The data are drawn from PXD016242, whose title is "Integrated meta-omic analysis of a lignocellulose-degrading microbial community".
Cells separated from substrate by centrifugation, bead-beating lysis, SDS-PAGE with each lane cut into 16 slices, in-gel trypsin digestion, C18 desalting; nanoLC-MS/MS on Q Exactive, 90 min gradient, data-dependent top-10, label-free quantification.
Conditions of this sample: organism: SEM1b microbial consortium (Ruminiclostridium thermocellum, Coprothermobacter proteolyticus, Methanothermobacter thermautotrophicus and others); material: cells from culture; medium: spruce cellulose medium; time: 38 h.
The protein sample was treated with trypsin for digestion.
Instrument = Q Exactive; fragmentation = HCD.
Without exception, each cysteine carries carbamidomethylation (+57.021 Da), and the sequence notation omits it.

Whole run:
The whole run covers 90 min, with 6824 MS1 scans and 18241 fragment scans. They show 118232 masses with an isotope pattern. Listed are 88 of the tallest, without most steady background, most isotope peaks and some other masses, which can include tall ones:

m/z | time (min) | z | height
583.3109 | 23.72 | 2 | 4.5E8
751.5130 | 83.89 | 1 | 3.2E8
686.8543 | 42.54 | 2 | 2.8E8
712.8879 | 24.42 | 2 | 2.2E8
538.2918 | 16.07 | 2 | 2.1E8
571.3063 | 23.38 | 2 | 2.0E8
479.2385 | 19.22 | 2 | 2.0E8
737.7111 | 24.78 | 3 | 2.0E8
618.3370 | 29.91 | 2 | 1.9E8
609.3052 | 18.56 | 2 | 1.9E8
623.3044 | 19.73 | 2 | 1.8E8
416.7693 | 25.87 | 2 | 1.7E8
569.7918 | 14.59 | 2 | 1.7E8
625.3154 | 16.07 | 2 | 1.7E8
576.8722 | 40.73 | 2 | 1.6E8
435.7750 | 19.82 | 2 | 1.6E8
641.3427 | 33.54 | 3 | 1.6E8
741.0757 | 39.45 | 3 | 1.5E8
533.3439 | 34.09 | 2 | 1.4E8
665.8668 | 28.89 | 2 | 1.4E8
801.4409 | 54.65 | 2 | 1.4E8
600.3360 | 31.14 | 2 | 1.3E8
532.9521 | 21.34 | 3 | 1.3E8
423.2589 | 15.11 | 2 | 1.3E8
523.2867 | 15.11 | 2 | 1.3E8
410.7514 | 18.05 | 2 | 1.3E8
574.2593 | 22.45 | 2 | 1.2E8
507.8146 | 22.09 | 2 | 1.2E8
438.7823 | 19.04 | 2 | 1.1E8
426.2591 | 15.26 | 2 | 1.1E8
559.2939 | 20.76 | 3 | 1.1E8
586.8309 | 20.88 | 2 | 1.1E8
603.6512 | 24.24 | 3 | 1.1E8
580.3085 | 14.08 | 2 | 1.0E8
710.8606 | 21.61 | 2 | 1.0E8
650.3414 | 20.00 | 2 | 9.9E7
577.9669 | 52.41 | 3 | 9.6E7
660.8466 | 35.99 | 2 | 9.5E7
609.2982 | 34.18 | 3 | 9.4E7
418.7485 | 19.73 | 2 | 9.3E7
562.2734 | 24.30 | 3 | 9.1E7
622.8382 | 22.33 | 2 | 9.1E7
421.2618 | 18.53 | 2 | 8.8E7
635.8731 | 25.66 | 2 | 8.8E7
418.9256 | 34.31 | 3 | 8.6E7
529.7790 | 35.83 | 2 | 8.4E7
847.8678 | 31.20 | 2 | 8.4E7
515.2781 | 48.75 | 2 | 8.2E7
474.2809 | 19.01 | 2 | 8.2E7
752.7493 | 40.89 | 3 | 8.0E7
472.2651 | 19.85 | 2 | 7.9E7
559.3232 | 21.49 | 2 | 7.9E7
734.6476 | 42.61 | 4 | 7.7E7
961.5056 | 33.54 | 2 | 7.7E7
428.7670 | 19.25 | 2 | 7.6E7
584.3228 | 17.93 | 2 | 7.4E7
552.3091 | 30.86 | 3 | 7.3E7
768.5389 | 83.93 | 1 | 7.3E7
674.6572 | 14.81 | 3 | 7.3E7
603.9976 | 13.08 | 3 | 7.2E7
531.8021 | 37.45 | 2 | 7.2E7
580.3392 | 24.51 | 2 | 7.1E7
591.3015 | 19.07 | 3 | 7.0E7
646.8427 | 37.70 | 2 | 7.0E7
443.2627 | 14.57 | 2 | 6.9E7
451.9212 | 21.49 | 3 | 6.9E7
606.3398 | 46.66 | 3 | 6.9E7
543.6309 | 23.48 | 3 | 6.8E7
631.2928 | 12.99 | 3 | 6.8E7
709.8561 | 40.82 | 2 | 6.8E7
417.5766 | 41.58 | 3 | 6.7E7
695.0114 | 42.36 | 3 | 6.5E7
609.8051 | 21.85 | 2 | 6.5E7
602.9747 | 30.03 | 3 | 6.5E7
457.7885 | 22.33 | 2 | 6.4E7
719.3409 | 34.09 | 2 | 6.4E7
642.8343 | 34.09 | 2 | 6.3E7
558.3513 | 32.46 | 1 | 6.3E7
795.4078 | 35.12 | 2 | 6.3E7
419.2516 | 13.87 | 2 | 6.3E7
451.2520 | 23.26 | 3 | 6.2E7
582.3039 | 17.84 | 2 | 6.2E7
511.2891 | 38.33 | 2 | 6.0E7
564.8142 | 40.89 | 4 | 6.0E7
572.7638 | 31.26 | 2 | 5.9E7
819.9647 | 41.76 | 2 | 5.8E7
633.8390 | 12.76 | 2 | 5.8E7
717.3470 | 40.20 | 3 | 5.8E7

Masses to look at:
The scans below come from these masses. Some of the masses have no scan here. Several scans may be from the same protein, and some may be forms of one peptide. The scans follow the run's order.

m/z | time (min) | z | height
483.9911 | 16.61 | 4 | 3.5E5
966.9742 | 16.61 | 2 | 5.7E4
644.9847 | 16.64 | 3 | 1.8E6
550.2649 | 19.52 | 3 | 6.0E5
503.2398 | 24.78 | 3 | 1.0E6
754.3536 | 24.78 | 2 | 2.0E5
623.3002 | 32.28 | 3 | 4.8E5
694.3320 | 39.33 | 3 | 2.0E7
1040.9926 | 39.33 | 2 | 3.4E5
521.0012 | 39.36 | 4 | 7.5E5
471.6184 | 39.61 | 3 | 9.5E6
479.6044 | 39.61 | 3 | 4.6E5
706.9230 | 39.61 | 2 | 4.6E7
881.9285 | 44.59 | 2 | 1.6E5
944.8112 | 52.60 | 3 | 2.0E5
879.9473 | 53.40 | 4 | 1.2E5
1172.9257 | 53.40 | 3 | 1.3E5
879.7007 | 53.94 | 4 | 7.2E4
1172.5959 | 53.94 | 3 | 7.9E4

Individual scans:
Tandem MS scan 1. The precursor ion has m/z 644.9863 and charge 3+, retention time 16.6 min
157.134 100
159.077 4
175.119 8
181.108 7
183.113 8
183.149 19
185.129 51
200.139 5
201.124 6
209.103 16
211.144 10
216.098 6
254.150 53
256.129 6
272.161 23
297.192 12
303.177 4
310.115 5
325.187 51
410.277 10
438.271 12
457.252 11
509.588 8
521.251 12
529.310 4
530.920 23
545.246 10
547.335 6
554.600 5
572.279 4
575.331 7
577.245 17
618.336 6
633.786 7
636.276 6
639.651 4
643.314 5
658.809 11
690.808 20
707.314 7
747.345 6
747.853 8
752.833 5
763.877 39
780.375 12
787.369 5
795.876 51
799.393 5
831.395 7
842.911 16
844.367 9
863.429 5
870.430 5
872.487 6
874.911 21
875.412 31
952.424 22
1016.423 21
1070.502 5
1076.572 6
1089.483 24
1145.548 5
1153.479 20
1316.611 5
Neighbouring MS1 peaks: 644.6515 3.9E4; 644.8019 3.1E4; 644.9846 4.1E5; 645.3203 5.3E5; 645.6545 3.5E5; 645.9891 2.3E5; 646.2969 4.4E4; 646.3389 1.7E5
Candidate: ALSAPINIHGDHADAM[+15.9949]GAR [high]
Peak labels: a2 = 157.134 | int SA = 159.077 | y1 = 175.119 | int HA-CO = 181.108 | int LS-H2O = 183.113 | int PI-CO = 183.149 | b2 = 185.129 | int LS = 201.124 | int HA = 209.103 | int PI = 211.144 | b3-H2O = 254.150 | int SAP = 256.129 | b3 = 272.161 | y3 = 303.177 | int HGD = 310.115 | b4-H2O = 325.187 | int PINI = 438.271 | y5-CH4SO = 457.252 | y5 = 521.251 | y11-CH4SO^2 = 545.246 | y16^3 = 554.600 | y6-CH4SO = 572.279 | int PINIH = 575.331 | y11^2 = 577.245 | y12^2 = 633.786 | y6 = 636.276 | y7-CH4SO = 643.314 | y13-CH4SO^2 = 658.809 | y13^2 = 690.808 | y7 = 707.314 | y14^2 = 747.345 | y14^2+i = 747.853 | y15-CH4SO^2 = 763.877 | y8-CH4SO = 780.375 | y15-NH3^2 = 787.369 | y15^2 = 795.876 | y16-CH4SO^2 = 799.393 | y16^2 = 831.395 | y17-CH4SO^2 = 842.911 | y8 = 844.367 | y17^2 = 874.911 | y17^2+i = 875.412 | y10-CH4SO = 952.424 | y10 = 1016.423 | y11-CH4SO = 1089.483 | y11 = 1153.479 | y13-CH4SO = 1316.611

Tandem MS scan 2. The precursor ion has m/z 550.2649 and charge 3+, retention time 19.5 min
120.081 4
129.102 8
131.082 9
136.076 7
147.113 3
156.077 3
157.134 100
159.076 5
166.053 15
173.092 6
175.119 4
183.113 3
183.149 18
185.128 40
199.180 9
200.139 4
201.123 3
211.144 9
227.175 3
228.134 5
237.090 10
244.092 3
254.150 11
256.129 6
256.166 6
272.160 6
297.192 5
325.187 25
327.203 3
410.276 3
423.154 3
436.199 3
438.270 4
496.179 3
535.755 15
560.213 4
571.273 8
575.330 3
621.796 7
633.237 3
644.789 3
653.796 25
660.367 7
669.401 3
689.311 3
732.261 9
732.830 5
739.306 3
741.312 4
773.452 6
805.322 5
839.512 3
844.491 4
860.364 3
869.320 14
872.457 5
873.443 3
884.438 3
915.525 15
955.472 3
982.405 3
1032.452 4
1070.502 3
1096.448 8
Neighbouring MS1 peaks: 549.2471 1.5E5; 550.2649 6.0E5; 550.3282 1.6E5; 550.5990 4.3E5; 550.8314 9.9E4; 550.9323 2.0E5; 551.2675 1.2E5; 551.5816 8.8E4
Relative to scan 1, this peptide measures about 284.16 Da lighter. Shared peaks include scan 1's b2 and b3. Shifted by that mass: that scan's y5 to 237.090 (y2 here), y7 to 423.154 (y4 here), y8 to 560.213 (y5 here), y10 to 732.261 (y7 here), y11 to 869.320 (y8 here).
Candidate: ALSAPINIHGDHADAM[+15.9949] [high]
Peak labels: int SA-CO = 131.082 | a2 = 157.134 | int SA = 159.076 | y1 = 166.053 | y2-CH4SO = 173.092 | int LS-H2O = 183.113 | int PI-CO = 183.149 | b2 = 185.128 | int IN-CO = 200.139 | int LS = 201.123 | int PI = 211.144 | int IN = 228.134 | y2 = 237.090 | b3-H2O = 254.150 | int SAP = 256.129 | b3 = 272.160 | b4-H2O = 325.187 | y4 = 423.154 | int PINI = 438.270 | y5 = 560.213 | int PINIH = 575.330 | y12-CH4SO^2 = 621.796 | y12-H2O^2 = 644.789 | y12^2 = 653.796 | y13^2 = 689.311 | y7 = 732.261 | y14^2 = 732.830 | y8-CH4SO = 805.322 | y8 = 869.320 | y9 = 982.405 | y10-CH4SO = 1032.452 | y10 = 1096.448

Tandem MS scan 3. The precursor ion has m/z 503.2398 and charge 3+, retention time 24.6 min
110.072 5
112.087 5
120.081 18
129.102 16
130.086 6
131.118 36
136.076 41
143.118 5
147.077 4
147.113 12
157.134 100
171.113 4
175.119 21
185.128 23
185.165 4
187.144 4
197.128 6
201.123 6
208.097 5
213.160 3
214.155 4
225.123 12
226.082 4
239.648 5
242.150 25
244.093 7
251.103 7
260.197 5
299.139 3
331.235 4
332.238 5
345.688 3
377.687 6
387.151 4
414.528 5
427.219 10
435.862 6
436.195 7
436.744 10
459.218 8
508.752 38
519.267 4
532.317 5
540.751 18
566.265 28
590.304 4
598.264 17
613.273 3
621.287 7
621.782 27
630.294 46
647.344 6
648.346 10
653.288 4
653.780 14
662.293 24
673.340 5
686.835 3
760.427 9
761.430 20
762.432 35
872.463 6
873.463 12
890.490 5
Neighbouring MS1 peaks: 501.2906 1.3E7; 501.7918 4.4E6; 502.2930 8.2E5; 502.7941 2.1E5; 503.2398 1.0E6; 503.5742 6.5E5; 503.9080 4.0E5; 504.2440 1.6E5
Candidate: ALQDYYM[+15.9949]EFRR [high]
Peak labels: imm. R-NH3 = 112.087 | imm. F = 120.081 | imm. Y = 136.076 | a2 = 157.134 | y1 = 175.119 | b2 = 185.128 | y3^2 = 239.648 | y5-CH4SO^2 = 345.688 | y5^2 = 377.687 | y6-CH4SO^2 = 427.219 | y6^2 = 459.218 | y7-CH4SO^2 = 508.752 | y7^2 = 540.751 | y8-CH4SO^2 = 566.265 | y4-NH3 = 590.304 | y8^2 = 598.264 | y9-CH4SO^2 = 630.294 | y9-H2O^2 = 653.288 | y9-NH3^2 = 653.780 | y9^2 = 662.293

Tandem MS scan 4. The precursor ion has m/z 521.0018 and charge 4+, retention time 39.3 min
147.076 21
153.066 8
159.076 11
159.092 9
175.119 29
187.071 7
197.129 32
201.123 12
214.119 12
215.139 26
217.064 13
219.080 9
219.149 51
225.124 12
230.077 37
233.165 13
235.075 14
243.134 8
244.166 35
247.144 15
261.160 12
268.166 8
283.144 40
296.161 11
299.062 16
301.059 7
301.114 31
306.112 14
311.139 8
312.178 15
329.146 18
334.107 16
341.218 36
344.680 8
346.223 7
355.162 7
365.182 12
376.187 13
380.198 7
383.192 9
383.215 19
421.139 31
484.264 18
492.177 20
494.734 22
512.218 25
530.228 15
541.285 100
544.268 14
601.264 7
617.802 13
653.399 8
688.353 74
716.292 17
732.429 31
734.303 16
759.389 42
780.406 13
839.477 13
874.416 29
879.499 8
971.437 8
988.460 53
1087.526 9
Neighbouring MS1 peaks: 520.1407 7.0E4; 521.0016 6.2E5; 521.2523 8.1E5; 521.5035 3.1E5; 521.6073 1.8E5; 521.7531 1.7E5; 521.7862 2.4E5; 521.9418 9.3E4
Candidate: ELASM[+15.9949]ADIFVNDAFGTAHR [high]
Peak labels: int AS = 159.076 | y1 = 175.119 | int AD = 187.071 | int VN = 214.119 | a2 = 215.139 | int SM[+15.9949]-H2O = 217.064 | int M[+15.9949]A = 219.080 | int FV-CO = 219.149 | b2-H2O = 225.124 | int ND = 230.077 | int IF-CO = 233.165 | int SM[+15.9949] = 235.075 | b2 = 243.134 | int FV = 247.144 | int IF = 261.160 | b3-H2O = 296.161 | int NDA = 301.114 | int ASM[+15.9949] = 306.112 | y2 = 312.178 | int VND = 329.146 | int M[+15.9949]AD = 334.107 | y6^2 = 344.680 | int DIF = 376.187 | y7^2 = 380.198 | b4-H2O = 383.192 | y3 = 383.215 | int SM[+15.9949]AD = 421.139 | y4 = 484.264 | y9^2 = 494.734 | b5-H2O = 530.228 | y5 = 541.285 | y10^2 = 544.268 | b6-H2O = 601.264 | y11^2 = 617.802 | y6 = 688.353 | b7-H2O = 716.292 | b7 = 734.303 | y7 = 759.389 | y8 = 874.416 | y9-NH3 = 971.437 | y9 = 988.460 | y10 = 1087.526

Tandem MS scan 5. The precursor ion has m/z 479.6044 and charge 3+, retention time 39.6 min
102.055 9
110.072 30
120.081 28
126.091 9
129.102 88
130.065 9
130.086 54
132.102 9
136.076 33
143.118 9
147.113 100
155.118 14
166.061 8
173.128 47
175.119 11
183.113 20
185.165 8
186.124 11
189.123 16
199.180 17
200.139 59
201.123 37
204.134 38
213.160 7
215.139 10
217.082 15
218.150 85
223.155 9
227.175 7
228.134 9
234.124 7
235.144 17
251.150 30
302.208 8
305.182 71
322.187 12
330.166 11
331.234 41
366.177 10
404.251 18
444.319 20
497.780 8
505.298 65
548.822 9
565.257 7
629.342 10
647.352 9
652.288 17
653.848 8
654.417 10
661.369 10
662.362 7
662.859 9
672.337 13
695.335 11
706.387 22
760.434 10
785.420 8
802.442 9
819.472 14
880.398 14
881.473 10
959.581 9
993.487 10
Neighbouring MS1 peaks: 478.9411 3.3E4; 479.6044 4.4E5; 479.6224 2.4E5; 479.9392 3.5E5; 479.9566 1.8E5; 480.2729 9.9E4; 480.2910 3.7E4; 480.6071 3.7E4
Candidate: LSELLGQEVILAK + an aluminium ion in place of three protons (+23.958 Da) (site open) [fairly high]
Peak labels: imm. E = 102.055 | y1-H2O = 129.102 | y1-NH3 = 130.086 | y1 = 147.113 | a2 = 173.128 | b2-H2O = 183.113 | y2-H2O = 200.139 | b2 = 201.123 | y2 = 218.150 | b3 = 330.166 | y3 = 331.234 | y4 = 444.319 | y9^2 = 497.780 | y12-NH3^2 = 653.848 | y12^2 = 662.362 | y12^2+i = 662.859 | y8 = 881.473 | b9 = 993.487

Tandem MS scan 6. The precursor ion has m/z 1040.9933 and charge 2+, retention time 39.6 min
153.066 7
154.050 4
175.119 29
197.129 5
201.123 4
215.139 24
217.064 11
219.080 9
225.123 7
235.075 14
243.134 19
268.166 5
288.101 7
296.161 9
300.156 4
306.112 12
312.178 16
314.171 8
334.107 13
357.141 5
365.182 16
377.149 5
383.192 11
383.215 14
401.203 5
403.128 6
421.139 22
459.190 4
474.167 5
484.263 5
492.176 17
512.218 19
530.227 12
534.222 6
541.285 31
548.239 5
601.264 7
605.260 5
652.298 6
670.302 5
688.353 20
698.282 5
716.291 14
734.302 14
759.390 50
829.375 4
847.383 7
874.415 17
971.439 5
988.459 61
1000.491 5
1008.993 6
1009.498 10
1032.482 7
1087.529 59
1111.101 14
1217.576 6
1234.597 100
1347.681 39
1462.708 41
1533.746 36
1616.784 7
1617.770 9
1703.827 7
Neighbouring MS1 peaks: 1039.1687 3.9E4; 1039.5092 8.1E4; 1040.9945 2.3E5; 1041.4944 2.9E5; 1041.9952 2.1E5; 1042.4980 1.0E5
Same neutral mass as scan 4, in a different charge state and at about the same time. Shared peaks include scan 4's y3, y4, y5, y6, y7, y8, y9 and y10.
Candidate: ELASM[+15.9949]ADIFVNDAFGTAHR [high]
Peak labels: y1 = 175.119 | a2 = 215.139 | int SM[+15.9949]-H2O = 217.064 | int M[+15.9949]A = 219.080 | b2-H2O = 225.123 | int SM[+15.9949] = 235.075 | b2 = 243.134 | int ASM[+15.9949]-H2O = 288.101 | b3-H2O = 296.161 | int ADI = 300.156 | int ASM[+15.9949] = 306.112 | y2 = 312.178 | b3 = 314.171 | int M[+15.9949]AD = 334.107 | int ASM[+15.9949]A = 377.149 | b4-H2O = 383.192 | y3 = 383.215 | b4 = 401.203 | int SM[+15.9949]AD = 421.139 | y4 = 484.263 | b5-H2O = 530.227 | y5 = 541.285 | b5 = 548.239 | b6-H2O = 601.264 | b7-CH4SO = 670.302 | y6 = 688.353 | b7-H2O = 716.291 | b7 = 734.302 | y7 = 759.390 | b8-H2O = 829.375 | b8 = 847.383 | y8 = 874.415 | y9-NH3 = 971.439 | y9 = 988.459 | parent-CH4SO^2 = 1008.993 | parent-CH4SO^2+i = 1009.498 | parent-NH3^2 = 1032.482 | y10 = 1087.529 | y11-NH3 = 1217.576 | y11 = 1234.597 | y12 = 1347.681 | y13 = 1462.708 | y14 = 1533.746 | y15-CH4SO = 1616.784

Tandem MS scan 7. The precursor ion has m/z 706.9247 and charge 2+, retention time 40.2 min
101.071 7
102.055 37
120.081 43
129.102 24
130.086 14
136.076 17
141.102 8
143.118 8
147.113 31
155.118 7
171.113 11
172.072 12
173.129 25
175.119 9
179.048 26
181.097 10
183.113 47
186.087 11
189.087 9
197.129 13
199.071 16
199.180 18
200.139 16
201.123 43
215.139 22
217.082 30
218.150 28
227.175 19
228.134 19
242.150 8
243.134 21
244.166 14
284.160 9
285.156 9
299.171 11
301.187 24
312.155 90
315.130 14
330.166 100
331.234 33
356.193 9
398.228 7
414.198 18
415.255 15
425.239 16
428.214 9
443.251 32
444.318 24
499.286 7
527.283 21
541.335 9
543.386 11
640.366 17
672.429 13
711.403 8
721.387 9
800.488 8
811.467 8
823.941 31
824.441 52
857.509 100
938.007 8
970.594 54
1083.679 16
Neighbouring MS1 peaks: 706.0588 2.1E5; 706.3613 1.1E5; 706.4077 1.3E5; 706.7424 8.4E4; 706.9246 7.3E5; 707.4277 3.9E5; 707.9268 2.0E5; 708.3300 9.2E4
Compared with scan 5, the neutral mass is about 23.96 Da lighter. Shared peaks include that scan's b2, b3, y1, y2, y3 and y4. Shifted by that mass: that scan's y8 to 857.509.
Candidate: LSELLGQEVILAK [high]
Peak labels: imm. Q = 101.071 | imm. E = 102.055 | y1-H2O = 129.102 | y1-NH3 = 130.086 | int LG-CO = 143.118 | y1 = 147.113 | int LG = 171.113 | a2 = 173.129 | b2-H2O = 183.113 | int GQ = 186.087 | int SE-CO = 189.087 | int SE-H2O = 199.071 | int LL-CO = 199.180 | y2-H2O = 200.139 | b2 = 201.123 | int EL-CO = 215.139 | int SE = 217.082 | y2 = 218.150 | int LL = 227.175 | int EL = 243.134 | int LGQ = 299.171 | b3-H2O = 312.155 | int GQE = 315.130 | b3 = 330.166 | y3 = 331.234 | int GQEV = 414.198 | a4 = 415.255 | b4-H2O = 425.239 | int LGQE = 428.214 | b4 = 443.251 | y4 = 444.318 | y5 = 543.386 | y6 = 672.429 | y7 = 800.488 | y8 = 857.509 | y9 = 970.594 | y10 = 1083.679

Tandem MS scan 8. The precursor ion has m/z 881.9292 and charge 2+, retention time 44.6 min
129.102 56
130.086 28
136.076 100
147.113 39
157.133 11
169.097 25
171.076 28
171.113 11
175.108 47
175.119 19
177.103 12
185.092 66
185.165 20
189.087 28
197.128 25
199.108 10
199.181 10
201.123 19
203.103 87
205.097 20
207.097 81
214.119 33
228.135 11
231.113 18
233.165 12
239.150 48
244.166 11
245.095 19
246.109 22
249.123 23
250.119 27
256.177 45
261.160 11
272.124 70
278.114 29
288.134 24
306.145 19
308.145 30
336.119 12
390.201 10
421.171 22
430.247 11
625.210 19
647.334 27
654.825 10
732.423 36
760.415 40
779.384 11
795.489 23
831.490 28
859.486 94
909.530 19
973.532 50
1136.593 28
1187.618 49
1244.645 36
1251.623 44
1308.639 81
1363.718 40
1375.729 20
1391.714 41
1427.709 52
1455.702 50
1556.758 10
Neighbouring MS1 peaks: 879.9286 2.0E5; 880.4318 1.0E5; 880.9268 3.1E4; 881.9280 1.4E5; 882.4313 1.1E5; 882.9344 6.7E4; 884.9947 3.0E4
Candidate: VRFPM[+15.9949]LVNYDGFTTS [fairly high]
Peak labels: imm. Y = 136.076 | y2-H2O = 189.087 | y2 = 207.097 | b2-NH3 = 239.150 | b2 = 256.177 | int GFT-H2O = 288.134 | int GFT = 306.145 | y3 = 308.145 | int YDG = 336.119 | int DGFT = 421.171 | b7^2 = 430.247 | b5 = 647.334 | b11^2 = 654.825 | a6 = 732.423 | b6 = 760.415 | b7-CH4SO = 795.489 | a7 = 831.490 | b7 = 859.486 | b8-CH4SO = 909.530 | b8 = 973.532 | b9 = 1136.593 | b10-CH4SO = 1187.618 | b11-CH4SO = 1244.645 | b10 = 1251.623 | b11 = 1308.639 | b12-CH4SO = 1391.714 | a12 = 1427.709 | b12 = 1455.702 | b13 = 1556.758

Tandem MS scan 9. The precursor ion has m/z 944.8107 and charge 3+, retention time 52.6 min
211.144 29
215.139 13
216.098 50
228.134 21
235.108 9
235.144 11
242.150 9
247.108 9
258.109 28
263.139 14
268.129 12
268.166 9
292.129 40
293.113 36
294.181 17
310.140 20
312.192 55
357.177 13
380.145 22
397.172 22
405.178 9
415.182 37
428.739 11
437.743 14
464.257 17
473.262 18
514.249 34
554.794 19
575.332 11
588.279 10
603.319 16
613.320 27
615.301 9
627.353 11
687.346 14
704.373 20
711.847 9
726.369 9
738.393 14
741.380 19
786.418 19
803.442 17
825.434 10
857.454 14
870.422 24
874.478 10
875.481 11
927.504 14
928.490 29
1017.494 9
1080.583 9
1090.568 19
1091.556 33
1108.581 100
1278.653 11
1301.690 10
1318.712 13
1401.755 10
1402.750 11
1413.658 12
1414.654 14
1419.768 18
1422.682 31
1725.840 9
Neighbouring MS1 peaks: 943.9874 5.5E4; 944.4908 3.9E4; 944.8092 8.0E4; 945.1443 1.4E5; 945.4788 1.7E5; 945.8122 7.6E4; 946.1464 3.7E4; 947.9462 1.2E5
Candidate: QIEPHVVAAYPITPSTEVVQEFSQY [high]
Peak labels: int PI = 211.144 | int IT = 215.139 | int SQ = 216.098 | int VQ = 228.134 | int AY = 235.108 | b2 = 242.150 | int QE = 258.109 | y2-H2O = 292.129 | y2-NH3 = 293.113 | int PIT-H2O = 294.181 | y2 = 310.140 | int PIT = 312.192 | int VQE = 357.177 | y3-NH3 = 380.145 | y3 = 397.172 | int QEF = 405.178 | int PSTE = 415.182 | b8-H2O^2 = 428.739 | b8^2 = 437.743 | b9-H2O^2 = 464.257 | b9^2 = 473.262 | int PSTEV = 514.249 | b10^2 = 554.794 | int PHVVAA = 575.332 | b5-NH3 = 588.279 | b11^2 = 603.319 | int PSTEVV = 613.320 | b6-NH3 = 687.346 | b6 = 704.373 | b7-NH3 = 786.418 | b7 = 803.442 | b8-NH3 = 857.454 | b8 = 874.478 | b8+i = 875.481 | b9-H2O = 927.504 | b9-NH3 = 928.490 | a10 = 1080.583 | b10-H2O = 1090.568 | b10-NH3 = 1091.556 | b10 = 1108.581 | b12-NH3 = 1301.690 | b12 = 1318.712 | b13-H2O = 1401.755 | b13-NH3 = 1402.750 | y12 = 1413.658 | y12+i = 1414.654 | b13 = 1419.768

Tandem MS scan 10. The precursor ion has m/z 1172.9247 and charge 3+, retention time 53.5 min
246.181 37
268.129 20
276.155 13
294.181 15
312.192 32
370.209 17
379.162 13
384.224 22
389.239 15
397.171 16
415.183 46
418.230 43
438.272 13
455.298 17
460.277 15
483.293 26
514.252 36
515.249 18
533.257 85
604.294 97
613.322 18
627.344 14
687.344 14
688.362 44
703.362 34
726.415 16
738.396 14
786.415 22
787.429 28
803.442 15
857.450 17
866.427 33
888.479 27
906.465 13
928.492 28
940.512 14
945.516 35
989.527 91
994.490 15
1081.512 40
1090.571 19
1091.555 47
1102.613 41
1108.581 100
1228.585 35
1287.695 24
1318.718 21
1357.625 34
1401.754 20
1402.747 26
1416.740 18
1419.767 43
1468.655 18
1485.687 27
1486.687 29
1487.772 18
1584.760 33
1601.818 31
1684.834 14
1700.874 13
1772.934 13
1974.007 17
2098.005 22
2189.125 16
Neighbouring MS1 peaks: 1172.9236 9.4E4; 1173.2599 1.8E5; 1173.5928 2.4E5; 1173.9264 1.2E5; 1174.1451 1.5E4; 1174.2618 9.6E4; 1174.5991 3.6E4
Against scan 9, the neutral mass is about 684.34 Da heavier. Recurring here: that scan's b7, b10, b12 and b13. Shifted by that mass: scan 9's y2 to 994.490 (y9 here), y3 to 1081.512 (y10 here), y12 to 2098.005 (y19 here).
Candidate: QIEPHVVAAYPITPSTEVVQEFSQYVAN[+0.9840]GDVK [high]
Peak labels: y2 = 246.181 | int PIT-H2O = 294.181 | int PIT = 312.192 | int SQY = 379.162 | int PSTE = 415.183 | y4 = 418.230 | int PSTEV = 514.252 | y5-H2O = 515.249 | y5 = 533.257 | y6 = 604.294 | int PSTEVV = 613.322 | b6-NH3 = 687.344 | y7 = 703.362 | b7-NH3 = 786.415 | b7 = 803.442 | b8-NH3 = 857.450 | y8 = 866.427 | b9-NH3 = 928.492 | b9 = 945.516 | y9 = 994.490 | y10 = 1081.512 | b10-H2O = 1090.571 | b10-NH3 = 1091.555 | b10 = 1108.581 | y11 = 1228.585 | b12 = 1318.718 | y12 = 1357.625 | b13-H2O = 1401.754 | b13-NH3 = 1402.747 | b13 = 1419.767 | y13-NH3 = 1468.655 | y13 = 1485.687 | y13+i = 1486.687 | y14 = 1584.760 | y19 = 2098.005

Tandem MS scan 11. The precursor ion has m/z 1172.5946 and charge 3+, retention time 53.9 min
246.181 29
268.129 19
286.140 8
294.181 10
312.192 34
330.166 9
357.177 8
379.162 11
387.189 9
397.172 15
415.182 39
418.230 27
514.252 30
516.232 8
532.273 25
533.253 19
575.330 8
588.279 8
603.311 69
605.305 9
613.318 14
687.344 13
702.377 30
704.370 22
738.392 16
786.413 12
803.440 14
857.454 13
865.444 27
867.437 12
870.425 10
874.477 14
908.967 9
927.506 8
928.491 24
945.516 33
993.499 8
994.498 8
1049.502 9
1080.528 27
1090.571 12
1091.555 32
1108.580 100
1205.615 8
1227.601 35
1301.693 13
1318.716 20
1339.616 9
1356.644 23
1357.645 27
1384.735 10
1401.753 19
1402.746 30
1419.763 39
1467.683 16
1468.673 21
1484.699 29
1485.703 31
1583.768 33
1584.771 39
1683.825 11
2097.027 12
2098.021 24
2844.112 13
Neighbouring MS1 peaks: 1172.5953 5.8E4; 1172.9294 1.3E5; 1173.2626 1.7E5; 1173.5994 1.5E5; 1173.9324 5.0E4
Compared with scan 10, this peptide measures about 0.99 Da lighter. Recurring here: scan 10's b7, b9, b10, b12, b13, y2 and y4. Shifted by that mass: that scan's y5 to 532.273, y6 to 603.311, y7 to 702.377, y8 to 865.444, y9 to 993.499.
Candidate: QIEPHVVAAYPITPSTEVVQEFSQYVANGDVK [high]
Peak labels: y2 = 246.181 | int TPS-H2O = 268.129 | int TPS = 286.140 | int PIT-H2O = 294.181 | int PIT = 312.192 | int TEV = 330.166 | int VQE = 357.177 | int SQY = 379.162 | int TPST = 387.189 | int PSTE = 415.182 | y4 = 418.230 | int PSTEV = 514.252 | y5 = 532.273 | int PHVVAA = 575.330 | b5-NH3 = 588.279 | y6 = 603.311 | b5 = 605.305 | int PSTEVV = 613.318 | b6-NH3 = 687.344 | y7 = 702.377 | b6 = 704.370 | b7-NH3 = 786.413 | b7 = 803.440 | b8-NH3 = 857.454 | y8 = 865.444 | b8 = 874.477 | b17-NH3^2 = 908.967 | b9-H2O = 927.506 | b9-NH3 = 928.491 | b9 = 945.516 | y9 = 993.499 | y9+i = 994.498 | y10 = 1080.528 | b10-H2O = 1090.571 | b10-NH3 = 1091.555 | b10 = 1108.580 | y11 = 1227.601 | b12-NH3 = 1301.693 | b12 = 1318.716 | y12-NH3 = 1339.616 | y12 = 1356.644 | y12+i = 1357.645 | b13-H2O = 1401.753 | b13-NH3 = 1402.746 | b13 = 1419.763 | y13-NH3 = 1467.683 | y13 = 1484.699 | y13+i = 1485.703 | y14 = 1583.768 | y14+i = 1584.771 | y19 = 2097.027 | y19+i = 2098.021

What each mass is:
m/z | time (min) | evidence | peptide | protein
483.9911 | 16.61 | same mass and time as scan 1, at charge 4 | ALSAPINIHGDHADAM[+15.9949]GAR | Pyruvate synthase subunit PorA (Pyruvate oxidoreductasealpha chain) (POR) (Pyruvic-ferredoxin oxidoreductase subunit alpha) (B5Y9Q8)
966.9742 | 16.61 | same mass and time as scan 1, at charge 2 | ALSAPINIHGDHADAM[+15.9949]GAR | Pyruvate synthase subunit PorA (Pyruvate oxidoreductasealpha chain) (POR) (Pyruvic-ferredoxin oxidoreductase subunit alpha) (B5Y9Q8)
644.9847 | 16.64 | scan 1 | ALSAPINIHGDHADAM[+15.9949]GAR | Pyruvate synthase subunit PorA (Pyruvate oxidoreductasealpha chain) (POR) (Pyruvic-ferredoxin oxidoreductase subunit alpha) (B5Y9Q8)
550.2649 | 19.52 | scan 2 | ALSAPINIHGDHADAM[+15.9949] | Pyruvate synthase subunit PorA (Pyruvate oxidoreductasealpha chain) (POR) (Pyruvic-ferredoxin oxidoreductase subunit alpha) (B5Y9Q8)
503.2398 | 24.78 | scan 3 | ALQDYYM[+15.9949]EFRR | Pyruvate synthase subunit PorA (Pyruvate oxidoreductasealpha chain) (POR) (Pyruvic-ferredoxin oxidoreductase subunit alpha) (B5Y9Q8)
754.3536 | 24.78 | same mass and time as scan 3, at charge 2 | ALQDYYM[+15.9949]EFRR | Pyruvate synthase subunit PorA (Pyruvate oxidoreductasealpha chain) (POR) (Pyruvic-ferredoxin oxidoreductase subunit alpha) (B5Y9Q8)
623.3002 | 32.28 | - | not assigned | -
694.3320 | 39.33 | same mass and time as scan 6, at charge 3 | ELASM[+15.9949]ADIFVNDAFGTAHR | pgk
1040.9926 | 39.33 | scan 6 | ELASM[+15.9949]ADIFVNDAFGTAHR | pgk
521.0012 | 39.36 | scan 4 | ELASM[+15.9949]ADIFVNDAFGTAHR | pgk
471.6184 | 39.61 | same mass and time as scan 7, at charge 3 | LSELLGQEVILAK | pgk
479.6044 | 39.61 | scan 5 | LSELLGQEVILAK and an aluminium ion in place of three protons (+23.958 Da), position not fixed by the fragments | pgk
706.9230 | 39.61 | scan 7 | LSELLGQEVILAK | pgk
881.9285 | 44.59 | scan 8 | VRFPM[+15.9949]LVNYDGFTTS | Pyruvate synthase subunit PorA (Pyruvate oxidoreductasealpha chain) (POR) (Pyruvic-ferredoxin oxidoreductase subunit alpha) (B5Y9Q8)
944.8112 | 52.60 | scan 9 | QIEPHVVAAYPITPSTEVVQEFSQY | Pyruvate synthase subunit PorA (Pyruvate oxidoreductasealpha chain) (POR) (Pyruvic-ferredoxin oxidoreductase subunit alpha) (B5Y9Q8)
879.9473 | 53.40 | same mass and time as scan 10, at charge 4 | QIEPHVVAAYPITPSTEVVQEFSQYVAN[+0.9840]GDVK | Pyruvate synthase subunit PorA (Pyruvate oxidoreductasealpha chain) (POR) (Pyruvic-ferredoxin oxidoreductase subunit alpha) (B5Y9Q8)
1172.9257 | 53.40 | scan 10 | QIEPHVVAAYPITPSTEVVQEFSQYVAN[+0.9840]GDVK | Pyruvate synthase subunit PorA (Pyruvate oxidoreductasealpha chain) (POR) (Pyruvic-ferredoxin oxidoreductase subunit alpha) (B5Y9Q8)
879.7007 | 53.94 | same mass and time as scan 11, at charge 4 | QIEPHVVAAYPITPSTEVVQEFSQYVANGDVK | Pyruvate synthase subunit PorA (Pyruvate oxidoreductasealpha chain) (POR) (Pyruvic-ferredoxin oxidoreductase subunit alpha) (B5Y9Q8)
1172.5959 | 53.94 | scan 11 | QIEPHVVAAYPITPSTEVVQEFSQYVANGDVK | Pyruvate synthase subunit PorA (Pyruvate oxidoreductasealpha chain) (POR) (Pyruvic-ferredoxin oxidoreductase subunit alpha) (B5Y9Q8)

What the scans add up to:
- Scans 1, 2, 3, 8, 9, 10 and 11: 6 peptides of Pyruvate synthase subunit PorA (Pyruvate oxidoreductasealpha chain) (POR) (Pyruvic-ferredoxin oxidoreductase subunit alpha) (COPRO5265_1197, B5Y9Q8, Coprothermobacter proteolyticus). These scans cover residues 17-48, 108-126, 157-171 and 212-222 of its 392 residues.
- Scans 4, 5, 6 and 7: 2 peptides of Phosphoglycerate kinase (pgk, L7VTZ3, Thermoclostridium stercorarium). These scans cover residues 84-96 and 137-155 of its 400 residues.